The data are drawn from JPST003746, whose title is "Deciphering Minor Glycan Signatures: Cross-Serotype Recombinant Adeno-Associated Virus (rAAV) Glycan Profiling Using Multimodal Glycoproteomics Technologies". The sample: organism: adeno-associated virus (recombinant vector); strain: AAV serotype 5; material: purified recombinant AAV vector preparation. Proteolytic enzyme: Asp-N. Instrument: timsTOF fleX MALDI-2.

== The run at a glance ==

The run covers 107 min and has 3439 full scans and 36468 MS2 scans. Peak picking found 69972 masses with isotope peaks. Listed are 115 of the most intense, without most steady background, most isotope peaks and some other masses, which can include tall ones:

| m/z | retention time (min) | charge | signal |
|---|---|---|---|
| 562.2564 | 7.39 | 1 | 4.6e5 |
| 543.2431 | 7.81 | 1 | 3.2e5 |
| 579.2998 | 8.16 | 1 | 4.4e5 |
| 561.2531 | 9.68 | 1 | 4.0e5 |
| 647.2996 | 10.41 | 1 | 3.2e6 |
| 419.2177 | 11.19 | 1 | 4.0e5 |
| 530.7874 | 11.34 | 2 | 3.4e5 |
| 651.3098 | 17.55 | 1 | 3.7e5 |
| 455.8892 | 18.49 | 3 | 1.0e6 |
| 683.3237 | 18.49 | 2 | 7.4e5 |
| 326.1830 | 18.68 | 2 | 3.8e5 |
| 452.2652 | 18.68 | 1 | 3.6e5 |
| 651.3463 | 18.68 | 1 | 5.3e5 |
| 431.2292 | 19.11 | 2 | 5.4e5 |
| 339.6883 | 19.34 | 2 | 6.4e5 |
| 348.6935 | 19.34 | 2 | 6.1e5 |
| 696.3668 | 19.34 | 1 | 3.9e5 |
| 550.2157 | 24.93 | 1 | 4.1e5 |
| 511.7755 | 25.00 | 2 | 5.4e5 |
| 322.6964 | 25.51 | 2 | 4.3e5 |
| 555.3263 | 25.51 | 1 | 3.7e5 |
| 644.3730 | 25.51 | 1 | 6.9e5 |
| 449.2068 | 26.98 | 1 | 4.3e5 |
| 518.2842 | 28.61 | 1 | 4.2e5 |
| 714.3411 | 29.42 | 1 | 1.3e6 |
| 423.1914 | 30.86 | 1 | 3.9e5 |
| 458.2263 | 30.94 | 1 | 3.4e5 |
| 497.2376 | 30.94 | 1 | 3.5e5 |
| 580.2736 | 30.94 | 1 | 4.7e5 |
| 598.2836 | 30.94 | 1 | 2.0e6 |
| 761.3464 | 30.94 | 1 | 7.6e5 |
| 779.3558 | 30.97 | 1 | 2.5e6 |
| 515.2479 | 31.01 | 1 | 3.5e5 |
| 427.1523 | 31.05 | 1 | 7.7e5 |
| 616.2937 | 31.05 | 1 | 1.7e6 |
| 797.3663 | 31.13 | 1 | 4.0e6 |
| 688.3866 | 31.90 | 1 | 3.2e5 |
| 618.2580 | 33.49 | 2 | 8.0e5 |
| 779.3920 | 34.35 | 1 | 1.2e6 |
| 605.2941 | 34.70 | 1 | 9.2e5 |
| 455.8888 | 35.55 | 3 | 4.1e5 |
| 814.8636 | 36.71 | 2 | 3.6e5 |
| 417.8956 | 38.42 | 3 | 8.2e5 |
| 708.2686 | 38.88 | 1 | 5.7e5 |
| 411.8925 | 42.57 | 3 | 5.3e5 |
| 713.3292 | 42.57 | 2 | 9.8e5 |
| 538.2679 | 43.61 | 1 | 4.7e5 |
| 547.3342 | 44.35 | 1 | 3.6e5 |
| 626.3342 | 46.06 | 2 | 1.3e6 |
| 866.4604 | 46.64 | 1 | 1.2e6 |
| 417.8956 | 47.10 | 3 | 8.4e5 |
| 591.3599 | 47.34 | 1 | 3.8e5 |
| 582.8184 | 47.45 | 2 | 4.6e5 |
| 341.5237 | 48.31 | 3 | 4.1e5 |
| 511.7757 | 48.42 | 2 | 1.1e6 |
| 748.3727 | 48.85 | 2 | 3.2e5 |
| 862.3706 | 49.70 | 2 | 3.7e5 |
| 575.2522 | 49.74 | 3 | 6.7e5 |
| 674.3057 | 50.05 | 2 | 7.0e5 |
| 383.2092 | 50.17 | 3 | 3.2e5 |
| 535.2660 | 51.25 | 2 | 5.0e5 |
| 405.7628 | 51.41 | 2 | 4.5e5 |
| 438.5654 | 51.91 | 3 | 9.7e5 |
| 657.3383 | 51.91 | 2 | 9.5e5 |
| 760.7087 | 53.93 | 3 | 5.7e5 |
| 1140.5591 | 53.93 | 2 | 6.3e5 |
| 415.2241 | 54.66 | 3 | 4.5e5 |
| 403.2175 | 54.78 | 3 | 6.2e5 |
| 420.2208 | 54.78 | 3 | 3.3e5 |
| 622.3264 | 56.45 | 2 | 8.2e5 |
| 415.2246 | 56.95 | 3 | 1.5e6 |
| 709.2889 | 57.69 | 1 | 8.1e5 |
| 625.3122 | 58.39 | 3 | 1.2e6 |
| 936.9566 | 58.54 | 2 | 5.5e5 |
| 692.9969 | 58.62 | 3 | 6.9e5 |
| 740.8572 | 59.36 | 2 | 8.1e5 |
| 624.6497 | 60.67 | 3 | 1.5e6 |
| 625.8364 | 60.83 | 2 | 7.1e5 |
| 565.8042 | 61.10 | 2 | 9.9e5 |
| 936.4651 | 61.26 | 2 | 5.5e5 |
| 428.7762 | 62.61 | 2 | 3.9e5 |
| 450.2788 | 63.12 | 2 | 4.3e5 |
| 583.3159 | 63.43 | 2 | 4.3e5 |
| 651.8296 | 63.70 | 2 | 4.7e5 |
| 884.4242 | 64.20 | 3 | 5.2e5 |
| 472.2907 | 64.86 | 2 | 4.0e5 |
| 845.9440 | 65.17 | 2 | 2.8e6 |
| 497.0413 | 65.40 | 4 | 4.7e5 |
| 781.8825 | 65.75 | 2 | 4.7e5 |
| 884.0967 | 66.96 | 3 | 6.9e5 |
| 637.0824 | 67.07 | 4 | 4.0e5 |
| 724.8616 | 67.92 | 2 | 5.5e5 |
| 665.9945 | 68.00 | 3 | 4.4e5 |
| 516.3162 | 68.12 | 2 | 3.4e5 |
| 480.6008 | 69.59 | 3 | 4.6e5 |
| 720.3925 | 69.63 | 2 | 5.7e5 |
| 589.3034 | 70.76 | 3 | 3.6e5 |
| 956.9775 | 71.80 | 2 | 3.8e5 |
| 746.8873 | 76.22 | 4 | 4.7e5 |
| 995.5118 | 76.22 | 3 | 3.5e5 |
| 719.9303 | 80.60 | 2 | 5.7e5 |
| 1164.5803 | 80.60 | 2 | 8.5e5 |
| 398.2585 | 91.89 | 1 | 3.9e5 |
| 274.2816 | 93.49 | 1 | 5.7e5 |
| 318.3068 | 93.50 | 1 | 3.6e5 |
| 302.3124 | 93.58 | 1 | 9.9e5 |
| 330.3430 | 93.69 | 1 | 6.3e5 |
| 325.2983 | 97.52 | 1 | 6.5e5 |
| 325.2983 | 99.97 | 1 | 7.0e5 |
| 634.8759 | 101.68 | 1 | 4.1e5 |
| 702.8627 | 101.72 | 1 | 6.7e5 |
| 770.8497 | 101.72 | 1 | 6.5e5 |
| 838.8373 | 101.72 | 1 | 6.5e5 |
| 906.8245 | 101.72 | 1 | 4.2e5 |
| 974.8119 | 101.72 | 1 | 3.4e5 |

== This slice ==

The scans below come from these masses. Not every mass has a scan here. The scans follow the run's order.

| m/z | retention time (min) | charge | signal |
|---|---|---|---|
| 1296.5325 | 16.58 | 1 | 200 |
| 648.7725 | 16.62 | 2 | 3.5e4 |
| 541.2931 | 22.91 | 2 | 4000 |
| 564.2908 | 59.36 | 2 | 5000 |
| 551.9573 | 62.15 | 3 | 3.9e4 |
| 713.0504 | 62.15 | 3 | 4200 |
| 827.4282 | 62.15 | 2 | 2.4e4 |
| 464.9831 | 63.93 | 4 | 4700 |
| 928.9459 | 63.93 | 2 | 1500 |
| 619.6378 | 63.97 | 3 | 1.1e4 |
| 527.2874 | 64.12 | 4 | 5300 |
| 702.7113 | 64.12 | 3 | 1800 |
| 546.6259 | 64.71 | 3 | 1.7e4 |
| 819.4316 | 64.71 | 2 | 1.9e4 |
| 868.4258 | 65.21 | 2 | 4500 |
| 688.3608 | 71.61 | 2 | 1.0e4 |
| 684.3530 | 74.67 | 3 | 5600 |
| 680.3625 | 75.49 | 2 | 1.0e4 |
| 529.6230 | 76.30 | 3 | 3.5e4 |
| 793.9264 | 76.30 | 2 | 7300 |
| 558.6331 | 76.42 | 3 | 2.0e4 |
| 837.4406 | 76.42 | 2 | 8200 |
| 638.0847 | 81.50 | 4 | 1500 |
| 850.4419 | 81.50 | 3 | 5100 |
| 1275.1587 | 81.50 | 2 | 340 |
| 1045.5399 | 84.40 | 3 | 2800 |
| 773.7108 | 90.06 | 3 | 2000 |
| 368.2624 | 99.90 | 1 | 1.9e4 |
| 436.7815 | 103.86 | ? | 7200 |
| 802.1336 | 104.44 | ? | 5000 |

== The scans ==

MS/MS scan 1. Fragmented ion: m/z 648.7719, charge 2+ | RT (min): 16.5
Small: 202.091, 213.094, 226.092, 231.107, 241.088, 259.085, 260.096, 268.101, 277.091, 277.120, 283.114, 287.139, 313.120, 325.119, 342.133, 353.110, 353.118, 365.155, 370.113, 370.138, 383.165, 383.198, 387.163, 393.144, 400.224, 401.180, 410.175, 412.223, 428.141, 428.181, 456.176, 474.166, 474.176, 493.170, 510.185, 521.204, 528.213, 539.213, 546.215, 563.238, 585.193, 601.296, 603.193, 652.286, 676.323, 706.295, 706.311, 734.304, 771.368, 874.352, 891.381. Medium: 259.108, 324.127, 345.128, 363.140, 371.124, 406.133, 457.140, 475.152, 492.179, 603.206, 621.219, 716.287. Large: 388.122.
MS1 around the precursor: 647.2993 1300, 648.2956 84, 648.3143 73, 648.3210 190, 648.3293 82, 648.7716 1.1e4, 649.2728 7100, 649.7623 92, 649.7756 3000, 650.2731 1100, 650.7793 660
Matches:
  EEM[+15.9949]SQLTGQNSG	highly likely
Peak annotations: y3-H2O at 259.108, y3 at 277.120, y4-H2O at 387.163, b3-H2O at 388.122, int. TGQN at 401.180, b3 at 406.133, b4-H2O at 475.152, int. EM[+15.9949]SQ at 492.179, y6-NH3 at 546.215, y6 at 563.238, b5-H2O at 603.206, b5 at 621.219, y7 at 676.323, a6 at 706.311, b6-H2O at 716.287, b6 at 734.304, b8-H2O at 874.352

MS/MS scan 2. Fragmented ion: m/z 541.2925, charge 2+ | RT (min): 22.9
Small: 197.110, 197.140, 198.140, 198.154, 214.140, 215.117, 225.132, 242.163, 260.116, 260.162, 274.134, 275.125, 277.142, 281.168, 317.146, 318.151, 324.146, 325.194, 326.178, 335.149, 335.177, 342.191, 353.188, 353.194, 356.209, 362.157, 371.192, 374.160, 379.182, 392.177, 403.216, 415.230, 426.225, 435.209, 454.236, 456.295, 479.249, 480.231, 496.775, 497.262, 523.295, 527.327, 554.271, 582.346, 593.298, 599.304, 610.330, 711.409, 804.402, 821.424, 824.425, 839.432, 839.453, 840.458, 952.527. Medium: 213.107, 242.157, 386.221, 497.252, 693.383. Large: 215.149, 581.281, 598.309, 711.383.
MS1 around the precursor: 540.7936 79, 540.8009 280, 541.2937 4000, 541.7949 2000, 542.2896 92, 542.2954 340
Matches:
  ELQITAGRHG	almost certain
Peak annotations: b3-H2O at 353.188, b3 at 371.192, y4 at 426.225, y5-NH3 at 480.231, y5 at 497.262, y6-NH3 at 581.281, y6 at 598.309, y7-H2O at 693.383, y7 at 711.383, y8-H2O at 821.424, y8 at 839.453, y9 at 952.527

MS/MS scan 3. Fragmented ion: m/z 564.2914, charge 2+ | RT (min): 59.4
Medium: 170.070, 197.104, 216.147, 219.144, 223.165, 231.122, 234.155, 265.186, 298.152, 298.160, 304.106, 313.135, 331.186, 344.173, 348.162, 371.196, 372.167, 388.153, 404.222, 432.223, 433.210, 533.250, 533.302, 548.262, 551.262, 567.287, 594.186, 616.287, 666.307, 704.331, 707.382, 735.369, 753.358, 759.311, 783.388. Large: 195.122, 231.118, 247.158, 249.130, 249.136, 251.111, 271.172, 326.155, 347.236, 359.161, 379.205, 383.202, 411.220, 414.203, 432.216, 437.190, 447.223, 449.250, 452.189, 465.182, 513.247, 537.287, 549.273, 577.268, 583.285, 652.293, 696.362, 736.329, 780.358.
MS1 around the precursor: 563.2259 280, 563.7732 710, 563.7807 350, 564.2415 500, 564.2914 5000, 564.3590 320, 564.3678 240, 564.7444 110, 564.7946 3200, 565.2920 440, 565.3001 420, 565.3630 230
Matches: unassigned

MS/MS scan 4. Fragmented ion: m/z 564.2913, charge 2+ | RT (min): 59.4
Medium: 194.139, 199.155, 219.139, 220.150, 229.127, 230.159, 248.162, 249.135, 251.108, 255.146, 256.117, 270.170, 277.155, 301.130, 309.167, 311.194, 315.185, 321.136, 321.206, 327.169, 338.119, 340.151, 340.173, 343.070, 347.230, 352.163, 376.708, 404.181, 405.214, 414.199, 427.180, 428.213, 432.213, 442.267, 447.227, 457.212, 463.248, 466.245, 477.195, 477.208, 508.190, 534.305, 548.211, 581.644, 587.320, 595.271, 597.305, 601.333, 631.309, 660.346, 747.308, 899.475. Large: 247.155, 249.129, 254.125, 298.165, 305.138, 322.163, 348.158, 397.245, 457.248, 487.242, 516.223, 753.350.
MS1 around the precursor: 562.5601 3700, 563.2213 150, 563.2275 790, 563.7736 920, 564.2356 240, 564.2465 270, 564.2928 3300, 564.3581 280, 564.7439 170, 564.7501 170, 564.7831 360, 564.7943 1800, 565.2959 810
Matches:
  DTKSYWKSL	less likely
Peak annotations: b3-H2O at 327.169, y5-NH3^2+ at 340.173, y3 at 347.230, b4-H2O at 414.199, b4 at 432.213, b5 at 595.271

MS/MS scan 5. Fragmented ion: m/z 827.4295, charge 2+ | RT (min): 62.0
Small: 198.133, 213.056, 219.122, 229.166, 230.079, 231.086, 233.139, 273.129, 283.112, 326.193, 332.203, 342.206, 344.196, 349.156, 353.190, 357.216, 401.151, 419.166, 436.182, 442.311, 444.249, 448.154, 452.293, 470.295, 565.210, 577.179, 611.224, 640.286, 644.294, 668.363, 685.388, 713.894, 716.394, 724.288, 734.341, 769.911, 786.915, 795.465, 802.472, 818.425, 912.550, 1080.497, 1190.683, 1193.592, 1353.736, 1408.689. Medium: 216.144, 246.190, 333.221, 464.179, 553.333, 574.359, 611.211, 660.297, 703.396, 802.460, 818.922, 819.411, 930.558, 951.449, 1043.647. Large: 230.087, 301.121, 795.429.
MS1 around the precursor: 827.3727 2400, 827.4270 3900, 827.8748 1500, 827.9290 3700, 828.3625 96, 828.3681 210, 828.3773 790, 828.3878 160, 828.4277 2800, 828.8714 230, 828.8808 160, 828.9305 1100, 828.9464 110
Matches:
  DNAYM[+15.9949]IKVELQSKV	almost certain
Peak annotations: b2 at 230.079, a4 at 436.182, y4-NH3 at 444.249, b4 at 464.179, int. IKVE at 470.295, y5 at 574.359, b5 at 611.211, b6-CH4SO at 660.297, y11-H2O^2+ at 668.363, y6-H2O at 685.388, y6 at 703.396, b6 at 724.288, y13^2+ at 769.911, prec-CH4SO^2+ at 795.429, y7 at 802.472, prec-H2O^2+ at 818.425, prec-NH3^2+ at 818.922, y8-H2O at 912.550, y8 at 930.558, b8 at 951.449, y9 at 1043.647, b9 at 1080.497, y10 at 1190.683, b10 at 1193.592, y11 at 1353.736, b12 at 1408.689

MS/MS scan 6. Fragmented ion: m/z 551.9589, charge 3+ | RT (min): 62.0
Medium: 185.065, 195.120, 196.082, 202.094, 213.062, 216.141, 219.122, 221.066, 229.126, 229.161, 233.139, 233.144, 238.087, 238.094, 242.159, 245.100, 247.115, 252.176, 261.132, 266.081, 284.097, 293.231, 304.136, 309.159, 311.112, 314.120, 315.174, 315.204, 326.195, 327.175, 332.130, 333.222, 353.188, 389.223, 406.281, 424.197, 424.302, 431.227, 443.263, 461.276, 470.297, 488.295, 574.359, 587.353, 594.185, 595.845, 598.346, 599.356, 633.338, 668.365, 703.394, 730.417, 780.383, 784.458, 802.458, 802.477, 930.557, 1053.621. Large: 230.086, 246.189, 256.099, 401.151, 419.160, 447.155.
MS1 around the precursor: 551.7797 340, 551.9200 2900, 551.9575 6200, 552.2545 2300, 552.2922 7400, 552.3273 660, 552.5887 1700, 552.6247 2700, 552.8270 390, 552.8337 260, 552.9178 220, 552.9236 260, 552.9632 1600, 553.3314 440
The same neutral mass as scan 5, at another charge and at about the same time. The peaks in common include scan 5's y5, y6, y7 and y8.
Matches:
  DNAYM[+15.9949]IKVELQSKV	highly likely
Peak annotations: y3-H2O at 315.204, y4-H2O at 443.263, b4-NH3 at 447.155, y4 at 461.276, y5 at 574.359, b5-NH3 at 594.185, y10^2+ at 595.845, y11-H2O^2+ at 668.365, y6 at 703.394, y7-H2O at 784.458, y7 at 802.458, y8 at 930.557

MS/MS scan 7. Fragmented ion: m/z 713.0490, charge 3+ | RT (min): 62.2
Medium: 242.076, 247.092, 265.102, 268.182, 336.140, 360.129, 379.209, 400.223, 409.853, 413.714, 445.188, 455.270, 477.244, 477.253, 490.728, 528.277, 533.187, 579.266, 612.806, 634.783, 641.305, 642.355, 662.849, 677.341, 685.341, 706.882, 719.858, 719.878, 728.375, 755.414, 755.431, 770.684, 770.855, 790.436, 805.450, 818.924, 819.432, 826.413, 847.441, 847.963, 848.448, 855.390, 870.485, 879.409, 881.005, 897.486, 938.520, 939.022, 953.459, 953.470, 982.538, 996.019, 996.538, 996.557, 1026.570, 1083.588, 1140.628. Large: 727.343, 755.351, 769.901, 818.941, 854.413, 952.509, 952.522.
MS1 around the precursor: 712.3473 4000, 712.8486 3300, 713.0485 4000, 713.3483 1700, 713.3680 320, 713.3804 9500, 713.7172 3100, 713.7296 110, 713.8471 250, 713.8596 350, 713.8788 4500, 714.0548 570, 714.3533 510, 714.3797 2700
Matches:
  DNRPASNVVVTERVVGPISGA	highly likely
Peak annotations: b9^2+ at 477.244, b6 at 641.305, b13^2+ at 719.878, b7 at 755.351, b15^2+ at 818.941, y17-NH3^2+ at 819.432, a8 at 826.413, b16^2+ at 847.441, b8 at 854.413, b18^2+ at 952.522, b9 at 953.470, b19^2+ at 996.019

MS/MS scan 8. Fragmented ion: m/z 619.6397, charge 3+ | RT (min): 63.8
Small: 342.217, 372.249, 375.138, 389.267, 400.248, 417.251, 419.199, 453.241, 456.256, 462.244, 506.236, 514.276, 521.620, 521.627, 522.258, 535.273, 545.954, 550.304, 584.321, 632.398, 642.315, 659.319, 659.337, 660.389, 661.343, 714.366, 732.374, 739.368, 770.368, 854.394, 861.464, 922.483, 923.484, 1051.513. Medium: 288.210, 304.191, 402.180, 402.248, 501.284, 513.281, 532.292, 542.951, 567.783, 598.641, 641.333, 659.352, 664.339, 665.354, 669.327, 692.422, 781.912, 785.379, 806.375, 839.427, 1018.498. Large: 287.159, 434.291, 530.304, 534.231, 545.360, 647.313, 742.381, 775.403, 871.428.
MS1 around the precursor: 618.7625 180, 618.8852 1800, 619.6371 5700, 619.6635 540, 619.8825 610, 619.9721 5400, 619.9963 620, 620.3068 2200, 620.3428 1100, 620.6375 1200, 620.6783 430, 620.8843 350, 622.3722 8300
Matches:
  DDFRIKFEM[+15.9949]EQNLR	almost certain
Peak annotations: y3 at 402.248, a4 at 506.236, y4-NH3 at 513.281, y4 at 530.304, b4 at 534.231, y12^3+ at 542.951, y5-H2O at 641.333, y5-NH3 at 642.315, b5 at 647.313, y5 at 659.352, y6-CH4SO at 742.381, b6 at 775.403, y6 at 806.375, y13^2+ at 871.428, b7 at 922.483, b7 M+1 at 923.484, y8-CH4SO at 1018.498, b8 at 1051.513

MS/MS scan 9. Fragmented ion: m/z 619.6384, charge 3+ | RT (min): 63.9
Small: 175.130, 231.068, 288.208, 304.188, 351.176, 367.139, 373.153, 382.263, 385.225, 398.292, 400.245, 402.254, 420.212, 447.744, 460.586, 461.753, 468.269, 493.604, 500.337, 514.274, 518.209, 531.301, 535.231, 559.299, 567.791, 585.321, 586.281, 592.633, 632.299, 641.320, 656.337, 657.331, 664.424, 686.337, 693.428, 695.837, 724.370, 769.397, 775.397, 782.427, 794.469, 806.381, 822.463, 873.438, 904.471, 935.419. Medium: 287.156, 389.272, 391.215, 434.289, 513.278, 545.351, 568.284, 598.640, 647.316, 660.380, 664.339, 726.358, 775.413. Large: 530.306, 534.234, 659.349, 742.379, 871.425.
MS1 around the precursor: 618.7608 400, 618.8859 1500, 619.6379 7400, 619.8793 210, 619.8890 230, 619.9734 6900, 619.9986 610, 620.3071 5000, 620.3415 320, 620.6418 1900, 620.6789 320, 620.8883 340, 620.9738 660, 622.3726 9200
The same precursor as scan 8 and at about the same time. Recurring here: scan 8's b4, b5, b6, y3, y4, y5, y6 and y13^2+.
Matches:
  DDFRIKFEM[+15.9949]EQNLR	almost certain
Peak annotations: y2 at 288.208, y3-NH3 at 385.225, y3 at 402.254, y4-NH3 at 513.278, y4 at 530.306, b4 at 534.234, b5 at 647.316, y5 at 659.349, b6 at 775.413, y6 at 806.381, y13^2+ at 871.425, b7-H2O at 904.471, y7 at 935.419

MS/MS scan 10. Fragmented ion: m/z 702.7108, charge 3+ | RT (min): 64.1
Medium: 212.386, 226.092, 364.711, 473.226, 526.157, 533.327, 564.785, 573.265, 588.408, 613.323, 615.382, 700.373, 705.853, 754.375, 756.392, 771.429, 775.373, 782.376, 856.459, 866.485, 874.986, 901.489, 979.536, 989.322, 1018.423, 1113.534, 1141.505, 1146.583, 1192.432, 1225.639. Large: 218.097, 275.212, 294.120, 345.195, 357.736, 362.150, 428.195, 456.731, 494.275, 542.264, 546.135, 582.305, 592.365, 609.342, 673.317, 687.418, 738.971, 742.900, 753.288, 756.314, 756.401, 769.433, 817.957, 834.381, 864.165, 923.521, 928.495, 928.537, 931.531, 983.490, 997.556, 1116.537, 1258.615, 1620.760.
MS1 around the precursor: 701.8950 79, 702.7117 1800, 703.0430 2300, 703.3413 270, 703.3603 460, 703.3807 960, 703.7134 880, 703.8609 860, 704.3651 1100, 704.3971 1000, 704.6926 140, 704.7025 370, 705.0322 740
Matches:
  DEINKRTAAENEFVTLKK	highly likely
Peak annotations: y2 at 275.212, b10^2+ at 564.785, y5 at 588.408, b6 at 756.401, y14^2+ at 817.957, y15-NH3^2+ at 866.485, y15^2+ at 874.986, b8 at 928.495, y16^2+ at 931.531

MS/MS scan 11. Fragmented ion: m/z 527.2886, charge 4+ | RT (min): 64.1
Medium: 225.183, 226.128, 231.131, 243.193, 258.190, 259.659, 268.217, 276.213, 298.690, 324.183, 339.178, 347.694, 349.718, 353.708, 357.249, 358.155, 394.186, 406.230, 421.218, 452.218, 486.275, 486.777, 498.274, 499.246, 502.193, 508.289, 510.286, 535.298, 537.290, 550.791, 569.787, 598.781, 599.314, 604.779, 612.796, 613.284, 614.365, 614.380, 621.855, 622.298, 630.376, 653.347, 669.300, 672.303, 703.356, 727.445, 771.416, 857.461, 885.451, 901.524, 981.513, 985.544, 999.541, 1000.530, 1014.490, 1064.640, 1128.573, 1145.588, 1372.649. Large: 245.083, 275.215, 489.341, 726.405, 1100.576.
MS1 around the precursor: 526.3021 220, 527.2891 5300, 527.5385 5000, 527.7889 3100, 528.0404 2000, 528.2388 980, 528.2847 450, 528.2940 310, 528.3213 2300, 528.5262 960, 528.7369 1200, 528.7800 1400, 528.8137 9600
Matches:
  DEINKRTAAENEFVTLKK	highly likely
Peak annotations: b2 at 245.083, b3 at 358.155, y4 at 489.341, b11-H2O^2+ at 612.796, b11-NH3^2+ at 613.284, b7 at 857.461, b9-H2O at 981.513, b9 at 999.541, a10 at 1100.576, b10 at 1128.573

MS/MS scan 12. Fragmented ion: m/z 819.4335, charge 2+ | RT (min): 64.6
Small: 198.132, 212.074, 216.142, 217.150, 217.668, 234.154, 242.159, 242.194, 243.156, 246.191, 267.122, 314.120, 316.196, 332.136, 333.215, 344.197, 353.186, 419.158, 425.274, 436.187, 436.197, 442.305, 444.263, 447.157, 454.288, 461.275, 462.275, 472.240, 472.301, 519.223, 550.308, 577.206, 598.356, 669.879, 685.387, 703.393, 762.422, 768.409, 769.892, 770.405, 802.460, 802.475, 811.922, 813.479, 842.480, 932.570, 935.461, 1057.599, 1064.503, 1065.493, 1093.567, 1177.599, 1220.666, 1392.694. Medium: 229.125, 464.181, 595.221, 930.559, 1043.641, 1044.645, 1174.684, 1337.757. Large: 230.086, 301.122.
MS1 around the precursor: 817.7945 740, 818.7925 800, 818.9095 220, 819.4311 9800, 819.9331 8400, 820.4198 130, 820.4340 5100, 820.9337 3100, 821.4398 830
Against scan 5, this peptide measures about 15.99 Da lighter. The peaks in common include that scan's b4, y6, y7, y8 and y9. Moved by the same mass: scan 5's b5 to 595.221, b8 to 935.461, b9 to 1064.503, b10 to 1177.599, b12 to 1392.694.
Matches:
  DNAYMIKVELQSKV	almost certain
Peak annotations: y3 at 333.215, b4-NH3 at 447.157, y4 at 461.275, b4 at 464.181, b5-H2O at 577.206, b5 at 595.221, y6-H2O at 685.387, y6 at 703.393, y7 at 802.460, y8 at 930.559, b8 at 935.461, y9 at 1043.641, y9 M+1 at 1044.645, b9 at 1064.503, y10 at 1174.684, b10 at 1177.599, y11 at 1337.757, b12 at 1392.694

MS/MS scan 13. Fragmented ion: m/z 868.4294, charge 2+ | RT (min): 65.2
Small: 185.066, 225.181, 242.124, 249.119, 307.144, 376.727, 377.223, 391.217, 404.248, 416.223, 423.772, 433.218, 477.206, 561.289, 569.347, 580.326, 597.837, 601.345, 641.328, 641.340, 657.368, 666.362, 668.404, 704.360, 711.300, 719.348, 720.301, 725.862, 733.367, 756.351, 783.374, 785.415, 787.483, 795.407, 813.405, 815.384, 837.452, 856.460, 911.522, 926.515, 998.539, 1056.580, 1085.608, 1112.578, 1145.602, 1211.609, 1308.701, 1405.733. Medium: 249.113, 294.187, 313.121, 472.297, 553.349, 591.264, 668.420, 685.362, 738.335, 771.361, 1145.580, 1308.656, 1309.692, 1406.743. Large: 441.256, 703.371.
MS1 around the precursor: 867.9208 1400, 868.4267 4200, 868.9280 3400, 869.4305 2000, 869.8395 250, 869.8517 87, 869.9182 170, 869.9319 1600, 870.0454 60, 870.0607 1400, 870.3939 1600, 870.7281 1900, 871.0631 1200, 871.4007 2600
Matches:
  DSQPPVFKVFPGSTTE	almost certain
Peak annotations: y2 at 249.113, int. PVFK at 472.297, int. PPVFK at 569.347, y6 at 591.264, b12-H2O^2+ at 641.340, int. PPVFKV at 668.420, y13^2+ at 703.371, y7 at 738.335, b7 at 771.361, b9 at 998.539, y10 at 1112.578, b10 at 1145.602, y11 at 1211.609, y12 at 1308.701, y13 at 1405.733

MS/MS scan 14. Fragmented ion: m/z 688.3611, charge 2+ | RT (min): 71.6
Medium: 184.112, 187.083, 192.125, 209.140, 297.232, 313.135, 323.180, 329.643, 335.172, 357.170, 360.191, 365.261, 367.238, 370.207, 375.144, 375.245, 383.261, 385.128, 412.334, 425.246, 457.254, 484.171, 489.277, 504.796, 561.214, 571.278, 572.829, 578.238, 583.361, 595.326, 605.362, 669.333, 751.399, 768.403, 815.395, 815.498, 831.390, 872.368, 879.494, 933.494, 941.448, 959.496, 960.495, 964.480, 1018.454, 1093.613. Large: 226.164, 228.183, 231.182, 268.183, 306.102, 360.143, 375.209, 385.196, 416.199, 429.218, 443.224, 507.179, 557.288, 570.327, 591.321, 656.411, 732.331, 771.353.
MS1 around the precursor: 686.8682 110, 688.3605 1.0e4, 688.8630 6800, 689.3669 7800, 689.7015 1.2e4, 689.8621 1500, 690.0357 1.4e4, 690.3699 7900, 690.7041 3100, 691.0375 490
Matches: no reliable match

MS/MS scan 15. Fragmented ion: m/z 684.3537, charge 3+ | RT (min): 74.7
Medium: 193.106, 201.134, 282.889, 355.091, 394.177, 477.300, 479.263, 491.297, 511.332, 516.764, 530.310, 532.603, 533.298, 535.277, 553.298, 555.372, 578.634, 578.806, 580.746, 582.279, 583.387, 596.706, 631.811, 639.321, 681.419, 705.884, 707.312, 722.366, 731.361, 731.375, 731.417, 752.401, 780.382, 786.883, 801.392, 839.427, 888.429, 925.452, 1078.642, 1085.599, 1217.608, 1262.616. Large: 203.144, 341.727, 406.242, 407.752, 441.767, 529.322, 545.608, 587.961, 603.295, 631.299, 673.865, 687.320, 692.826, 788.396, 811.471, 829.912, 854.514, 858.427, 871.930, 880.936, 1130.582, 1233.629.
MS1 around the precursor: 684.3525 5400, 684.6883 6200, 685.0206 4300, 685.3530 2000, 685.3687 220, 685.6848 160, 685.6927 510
Matches:
  DLAKVQRAVC[+45.9877]MLSNTTAIA	about even
Peak annotations: b7^2+ at 406.242, b8^2+ at 441.767, b9^2+ at 491.297, b13-H2O^2+ at 722.366, b13^2+ at 731.375, b14^2+ at 788.396, b7 at 811.471, b15-H2O^2+ at 829.912, b16-NH3^2+ at 880.936, b10 at 1130.582

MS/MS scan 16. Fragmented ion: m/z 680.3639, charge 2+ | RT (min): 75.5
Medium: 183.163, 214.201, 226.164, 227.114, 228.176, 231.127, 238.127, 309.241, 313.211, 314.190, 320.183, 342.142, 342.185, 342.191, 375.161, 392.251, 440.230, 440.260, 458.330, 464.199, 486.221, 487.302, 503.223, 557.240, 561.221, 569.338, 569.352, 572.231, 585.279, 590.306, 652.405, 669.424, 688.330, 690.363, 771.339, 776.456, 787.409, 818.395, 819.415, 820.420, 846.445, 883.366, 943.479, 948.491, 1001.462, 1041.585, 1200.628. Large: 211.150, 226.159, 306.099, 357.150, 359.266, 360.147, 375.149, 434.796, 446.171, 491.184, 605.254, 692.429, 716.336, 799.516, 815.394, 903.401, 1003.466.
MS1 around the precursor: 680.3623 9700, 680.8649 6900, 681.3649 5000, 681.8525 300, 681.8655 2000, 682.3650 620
Matches:
  GEPKC[+45.9877]PLMVKVL	less likely
Peak annotations: y3 at 359.266, y4 at 458.330, b5 at 561.221, b7 at 771.339, y7 at 799.516, y8 at 948.491, b9 at 1001.462

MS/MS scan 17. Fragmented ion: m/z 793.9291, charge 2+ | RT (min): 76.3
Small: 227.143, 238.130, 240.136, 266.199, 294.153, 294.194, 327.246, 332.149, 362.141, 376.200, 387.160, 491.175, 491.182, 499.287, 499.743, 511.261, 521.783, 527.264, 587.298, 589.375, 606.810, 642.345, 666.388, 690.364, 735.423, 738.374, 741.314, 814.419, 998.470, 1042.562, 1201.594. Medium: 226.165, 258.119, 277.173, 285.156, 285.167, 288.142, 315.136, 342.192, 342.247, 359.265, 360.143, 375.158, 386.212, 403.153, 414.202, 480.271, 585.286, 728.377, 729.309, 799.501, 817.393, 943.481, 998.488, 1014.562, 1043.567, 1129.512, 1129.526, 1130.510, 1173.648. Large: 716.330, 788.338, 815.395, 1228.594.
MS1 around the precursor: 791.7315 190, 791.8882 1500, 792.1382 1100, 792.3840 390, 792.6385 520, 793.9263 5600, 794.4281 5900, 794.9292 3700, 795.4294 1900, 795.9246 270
Matches:
  VGAGEPKC[+45.9877]PLMVKVL	highly likely
Peak annotations: b4 at 285.156, y3 at 359.265, int. C[+45.9877]PL at 360.143, b5 at 414.202, int. C[+45.9877]PLM at 491.182, b10^2+ at 499.743, b6 at 511.261, int. PKC[+45.9877]PL at 585.286, y5 at 589.375, int. PKC[+45.9877]PLM at 716.330, b14^2+ at 728.377, b8 at 788.338, y7 at 799.501, b10 at 998.488, b11 at 1129.526, y10 at 1173.648, b12 at 1228.594

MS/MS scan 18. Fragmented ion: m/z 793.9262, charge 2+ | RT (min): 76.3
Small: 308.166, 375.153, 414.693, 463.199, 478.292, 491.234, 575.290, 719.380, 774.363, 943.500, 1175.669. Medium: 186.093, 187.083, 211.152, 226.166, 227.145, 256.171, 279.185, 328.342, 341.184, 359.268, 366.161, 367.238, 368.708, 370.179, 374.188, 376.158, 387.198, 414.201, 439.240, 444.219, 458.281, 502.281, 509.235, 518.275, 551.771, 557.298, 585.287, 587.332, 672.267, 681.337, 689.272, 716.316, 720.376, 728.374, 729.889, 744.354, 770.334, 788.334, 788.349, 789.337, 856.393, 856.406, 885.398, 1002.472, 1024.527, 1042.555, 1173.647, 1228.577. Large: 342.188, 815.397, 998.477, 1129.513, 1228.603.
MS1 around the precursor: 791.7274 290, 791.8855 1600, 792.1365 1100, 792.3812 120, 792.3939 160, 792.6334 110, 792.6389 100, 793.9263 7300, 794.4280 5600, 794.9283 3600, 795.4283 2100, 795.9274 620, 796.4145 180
The same precursor as scan 17 and at about the same time. The peaks in common include scan 17's b5, b8, b10, b11, b12, b14^2+, y3 and y10.
Matches:
  VGAGEPKC[+45.9877]PLMVKVL	more likely than not
Peak annotations: y3 at 359.268, int. PKC[+45.9877] at 375.153, b5 at 414.201, int. MVKV at 458.281, b10-NH3^2+ at 491.234, int. PKC[+45.9877]PL at 585.287, y10^2+ at 587.332, b14-H2O^2+ at 719.380, b14^2+ at 728.374, b8-H2O at 770.334, b8 at 788.349, b9 at 885.398, b10 at 998.477, b11 at 1129.513, y10 at 1173.647, b12 at 1228.577

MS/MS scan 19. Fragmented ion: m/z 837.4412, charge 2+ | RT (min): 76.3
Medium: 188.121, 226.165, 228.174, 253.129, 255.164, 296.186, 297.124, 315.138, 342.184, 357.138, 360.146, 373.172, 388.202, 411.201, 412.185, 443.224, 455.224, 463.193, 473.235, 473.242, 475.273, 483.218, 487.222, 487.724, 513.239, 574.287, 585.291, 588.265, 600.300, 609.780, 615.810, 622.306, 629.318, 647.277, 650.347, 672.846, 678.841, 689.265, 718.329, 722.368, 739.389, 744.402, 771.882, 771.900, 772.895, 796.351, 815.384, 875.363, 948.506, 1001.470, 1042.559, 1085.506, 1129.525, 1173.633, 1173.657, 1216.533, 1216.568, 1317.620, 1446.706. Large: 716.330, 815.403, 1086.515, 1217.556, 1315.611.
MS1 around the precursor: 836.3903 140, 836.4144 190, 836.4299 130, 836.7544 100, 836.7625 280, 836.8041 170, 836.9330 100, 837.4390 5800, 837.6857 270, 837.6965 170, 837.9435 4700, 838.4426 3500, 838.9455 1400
Relative to scan 17, this peptide measures about 87.02 Da heavier. Shared peaks include scan 17's y10. Shifted by that mass, divided by the ion's charge: scan 17's b8 to 875.363 (b9 here), b10 to 1085.506 (b11 here), b11 to 1216.568 (b12 here), b12 to 1315.611 (b13 here), b14^2+ to 771.900 (b15^2+ here).
Matches:
  SVGAGEPKC[+45.9877]PLMVKVL	highly likely
Peak annotations: b6-H2O at 483.218, b14^2+ at 722.368, y14^2+ at 744.402, b15^2+ at 771.900, b9 at 875.363, y8 at 948.506, b11 at 1085.506, y10 at 1173.657, b12 at 1216.568, b13 at 1315.611

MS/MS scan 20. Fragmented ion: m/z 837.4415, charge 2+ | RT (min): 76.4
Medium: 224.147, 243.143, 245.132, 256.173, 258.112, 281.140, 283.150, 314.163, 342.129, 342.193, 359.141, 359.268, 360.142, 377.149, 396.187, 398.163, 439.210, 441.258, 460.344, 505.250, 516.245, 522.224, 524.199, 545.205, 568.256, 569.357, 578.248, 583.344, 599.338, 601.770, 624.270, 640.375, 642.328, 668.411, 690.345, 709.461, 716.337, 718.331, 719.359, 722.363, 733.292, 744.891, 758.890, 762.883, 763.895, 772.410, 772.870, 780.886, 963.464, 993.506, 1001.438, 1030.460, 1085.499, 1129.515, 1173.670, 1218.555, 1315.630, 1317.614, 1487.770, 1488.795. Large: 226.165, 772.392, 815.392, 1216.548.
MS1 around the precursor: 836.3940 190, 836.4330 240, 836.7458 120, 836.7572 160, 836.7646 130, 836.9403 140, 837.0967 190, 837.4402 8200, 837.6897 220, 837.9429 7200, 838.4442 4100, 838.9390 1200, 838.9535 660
Same neutral mass and time as scan 19, whose b11, b12, b13, b14^2+ and y10 are here too. So this is probably the same peptide, although on its own this scan gives no match.
Matches: unidentified

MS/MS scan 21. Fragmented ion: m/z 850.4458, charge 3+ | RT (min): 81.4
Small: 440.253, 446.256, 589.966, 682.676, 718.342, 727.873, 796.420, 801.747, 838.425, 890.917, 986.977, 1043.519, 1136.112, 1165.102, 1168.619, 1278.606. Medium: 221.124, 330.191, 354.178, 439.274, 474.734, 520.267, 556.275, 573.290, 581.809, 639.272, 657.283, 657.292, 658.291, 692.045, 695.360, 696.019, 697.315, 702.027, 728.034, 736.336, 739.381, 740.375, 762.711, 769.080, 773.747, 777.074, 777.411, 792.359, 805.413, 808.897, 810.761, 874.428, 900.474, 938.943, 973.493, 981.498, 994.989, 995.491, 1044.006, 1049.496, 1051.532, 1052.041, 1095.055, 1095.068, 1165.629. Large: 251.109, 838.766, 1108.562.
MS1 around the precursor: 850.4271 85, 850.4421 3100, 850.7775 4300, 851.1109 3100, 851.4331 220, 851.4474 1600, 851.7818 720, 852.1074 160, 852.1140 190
Matches:
  DYSKYYKTIDDLKNQILNLTT	highly likely
Peak annotations: b7^2+ at 474.734, b9-NH3^2+ at 573.290, b5-H2O at 639.272, b5 at 657.283, b13-NH3^2+ at 808.897, b14^2+ at 874.428, b16^2+ at 994.989, b8 at 1049.496, b17^2+ at 1051.532, b18^2+ at 1108.562, y19^2+ at 1136.112, b19^2+ at 1165.102

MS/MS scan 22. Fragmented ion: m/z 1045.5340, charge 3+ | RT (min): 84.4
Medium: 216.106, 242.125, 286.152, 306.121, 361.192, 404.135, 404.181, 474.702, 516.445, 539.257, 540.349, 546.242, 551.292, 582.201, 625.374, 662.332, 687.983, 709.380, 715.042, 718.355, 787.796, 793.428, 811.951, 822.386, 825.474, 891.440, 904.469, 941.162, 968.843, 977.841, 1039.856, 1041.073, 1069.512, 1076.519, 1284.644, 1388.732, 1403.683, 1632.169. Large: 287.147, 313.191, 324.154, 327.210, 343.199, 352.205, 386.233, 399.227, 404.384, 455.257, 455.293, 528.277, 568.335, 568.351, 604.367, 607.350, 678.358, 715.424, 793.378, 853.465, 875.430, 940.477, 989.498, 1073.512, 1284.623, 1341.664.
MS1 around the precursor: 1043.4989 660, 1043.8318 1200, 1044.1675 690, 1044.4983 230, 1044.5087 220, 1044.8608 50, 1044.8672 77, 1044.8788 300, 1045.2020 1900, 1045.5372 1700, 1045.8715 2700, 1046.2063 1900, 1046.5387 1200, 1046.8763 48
Matches:
  [+42.0106]-AKAAAIGIDLGTTYSC[+45.9877]VGVFQHGKVEIIAN	less likely
Peak annotations: b3 at 313.191, b5 at 455.257, b6 at 568.351, b7-H2O at 607.350, b7 at 625.374, b19^2+ at 940.477, prec-NH3^3+ at 1039.856, b21-NH3^2+ at 1069.512, y20-NH3^2+ at 1076.519, b14 at 1388.732

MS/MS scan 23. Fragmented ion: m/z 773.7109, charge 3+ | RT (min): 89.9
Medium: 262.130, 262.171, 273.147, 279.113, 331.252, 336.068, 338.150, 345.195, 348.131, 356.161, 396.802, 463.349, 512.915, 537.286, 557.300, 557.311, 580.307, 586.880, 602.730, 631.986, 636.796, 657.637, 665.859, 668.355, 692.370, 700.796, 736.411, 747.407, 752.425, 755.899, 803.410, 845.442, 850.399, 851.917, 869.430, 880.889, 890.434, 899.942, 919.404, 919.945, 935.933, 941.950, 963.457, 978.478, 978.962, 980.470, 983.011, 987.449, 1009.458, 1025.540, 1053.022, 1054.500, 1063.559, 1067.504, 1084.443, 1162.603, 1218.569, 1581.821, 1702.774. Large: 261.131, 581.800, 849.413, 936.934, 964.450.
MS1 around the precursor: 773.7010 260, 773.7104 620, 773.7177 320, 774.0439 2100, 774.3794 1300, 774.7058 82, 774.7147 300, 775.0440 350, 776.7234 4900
Matches:
  DRTIAYENKALM[+15.9949]LC[+45.9877]EGLFVA	highly likely
Peak annotations: b3-NH3 at 356.161, b10^2+ at 581.800, b7 at 849.413, b16^2+ at 935.933, b8 at 963.457

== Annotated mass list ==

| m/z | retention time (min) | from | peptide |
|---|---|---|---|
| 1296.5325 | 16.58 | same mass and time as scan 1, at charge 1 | EEM[+15.9949]SQLTGQNSG |
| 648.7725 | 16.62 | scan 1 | EEM[+15.9949]SQLTGQNSG |
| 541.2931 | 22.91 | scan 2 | ELQITAGRHG |
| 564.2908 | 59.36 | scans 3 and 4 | DTKSYWKSL (only a guess) |
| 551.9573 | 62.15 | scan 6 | DNAYM[+15.9949]IKVELQSKV |
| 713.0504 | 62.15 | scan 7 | DNRPASNVVVTERVVGPISGA |
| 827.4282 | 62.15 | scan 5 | DNAYM[+15.9949]IKVELQSKV |
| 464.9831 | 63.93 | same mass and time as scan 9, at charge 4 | DDFRIKFEM[+15.9949]EQNLR |
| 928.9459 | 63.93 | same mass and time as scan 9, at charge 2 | DDFRIKFEM[+15.9949]EQNLR |
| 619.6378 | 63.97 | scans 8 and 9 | DDFRIKFEM[+15.9949]EQNLR |
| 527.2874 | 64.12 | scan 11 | DEINKRTAAENEFVTLKK |
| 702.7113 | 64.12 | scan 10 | DEINKRTAAENEFVTLKK |
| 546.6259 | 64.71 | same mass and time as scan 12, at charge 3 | DNAYMIKVELQSKV |
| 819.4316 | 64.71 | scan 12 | DNAYMIKVELQSKV |
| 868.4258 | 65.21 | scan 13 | DSQPPVFKVFPGSTTE |
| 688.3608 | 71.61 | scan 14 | unlabelled |
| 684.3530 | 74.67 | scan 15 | DLAKVQRAVC[+45.9877]MLSNTTAIA (uncertain) |
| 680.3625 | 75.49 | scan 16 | GEPKC[+45.9877]PLMVKVL (only a guess) |
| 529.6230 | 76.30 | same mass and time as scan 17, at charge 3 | VGAGEPKC[+45.9877]PLMVKVL |
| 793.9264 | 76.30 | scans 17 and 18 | VGAGEPKC[+45.9877]PLMVKVL |
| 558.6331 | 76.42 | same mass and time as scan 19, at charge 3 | SVGAGEPKC[+45.9877]PLMVKVL |
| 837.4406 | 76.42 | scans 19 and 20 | SVGAGEPKC[+45.9877]PLMVKVL |
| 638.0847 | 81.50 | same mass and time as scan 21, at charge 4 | DYSKYYKTIDDLKNQILNLTT |
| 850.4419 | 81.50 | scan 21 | DYSKYYKTIDDLKNQILNLTT |
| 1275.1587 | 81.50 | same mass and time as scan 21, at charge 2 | DYSKYYKTIDDLKNQILNLTT |
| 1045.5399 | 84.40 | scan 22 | [+42.0106]-AKAAAIGIDLGTTYSC[+45.9877]VGVFQHGKVEIIAN (only a guess) |
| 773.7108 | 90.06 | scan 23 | DRTIAYENKALM[+15.9949]LC[+45.9877]EGLFVA |
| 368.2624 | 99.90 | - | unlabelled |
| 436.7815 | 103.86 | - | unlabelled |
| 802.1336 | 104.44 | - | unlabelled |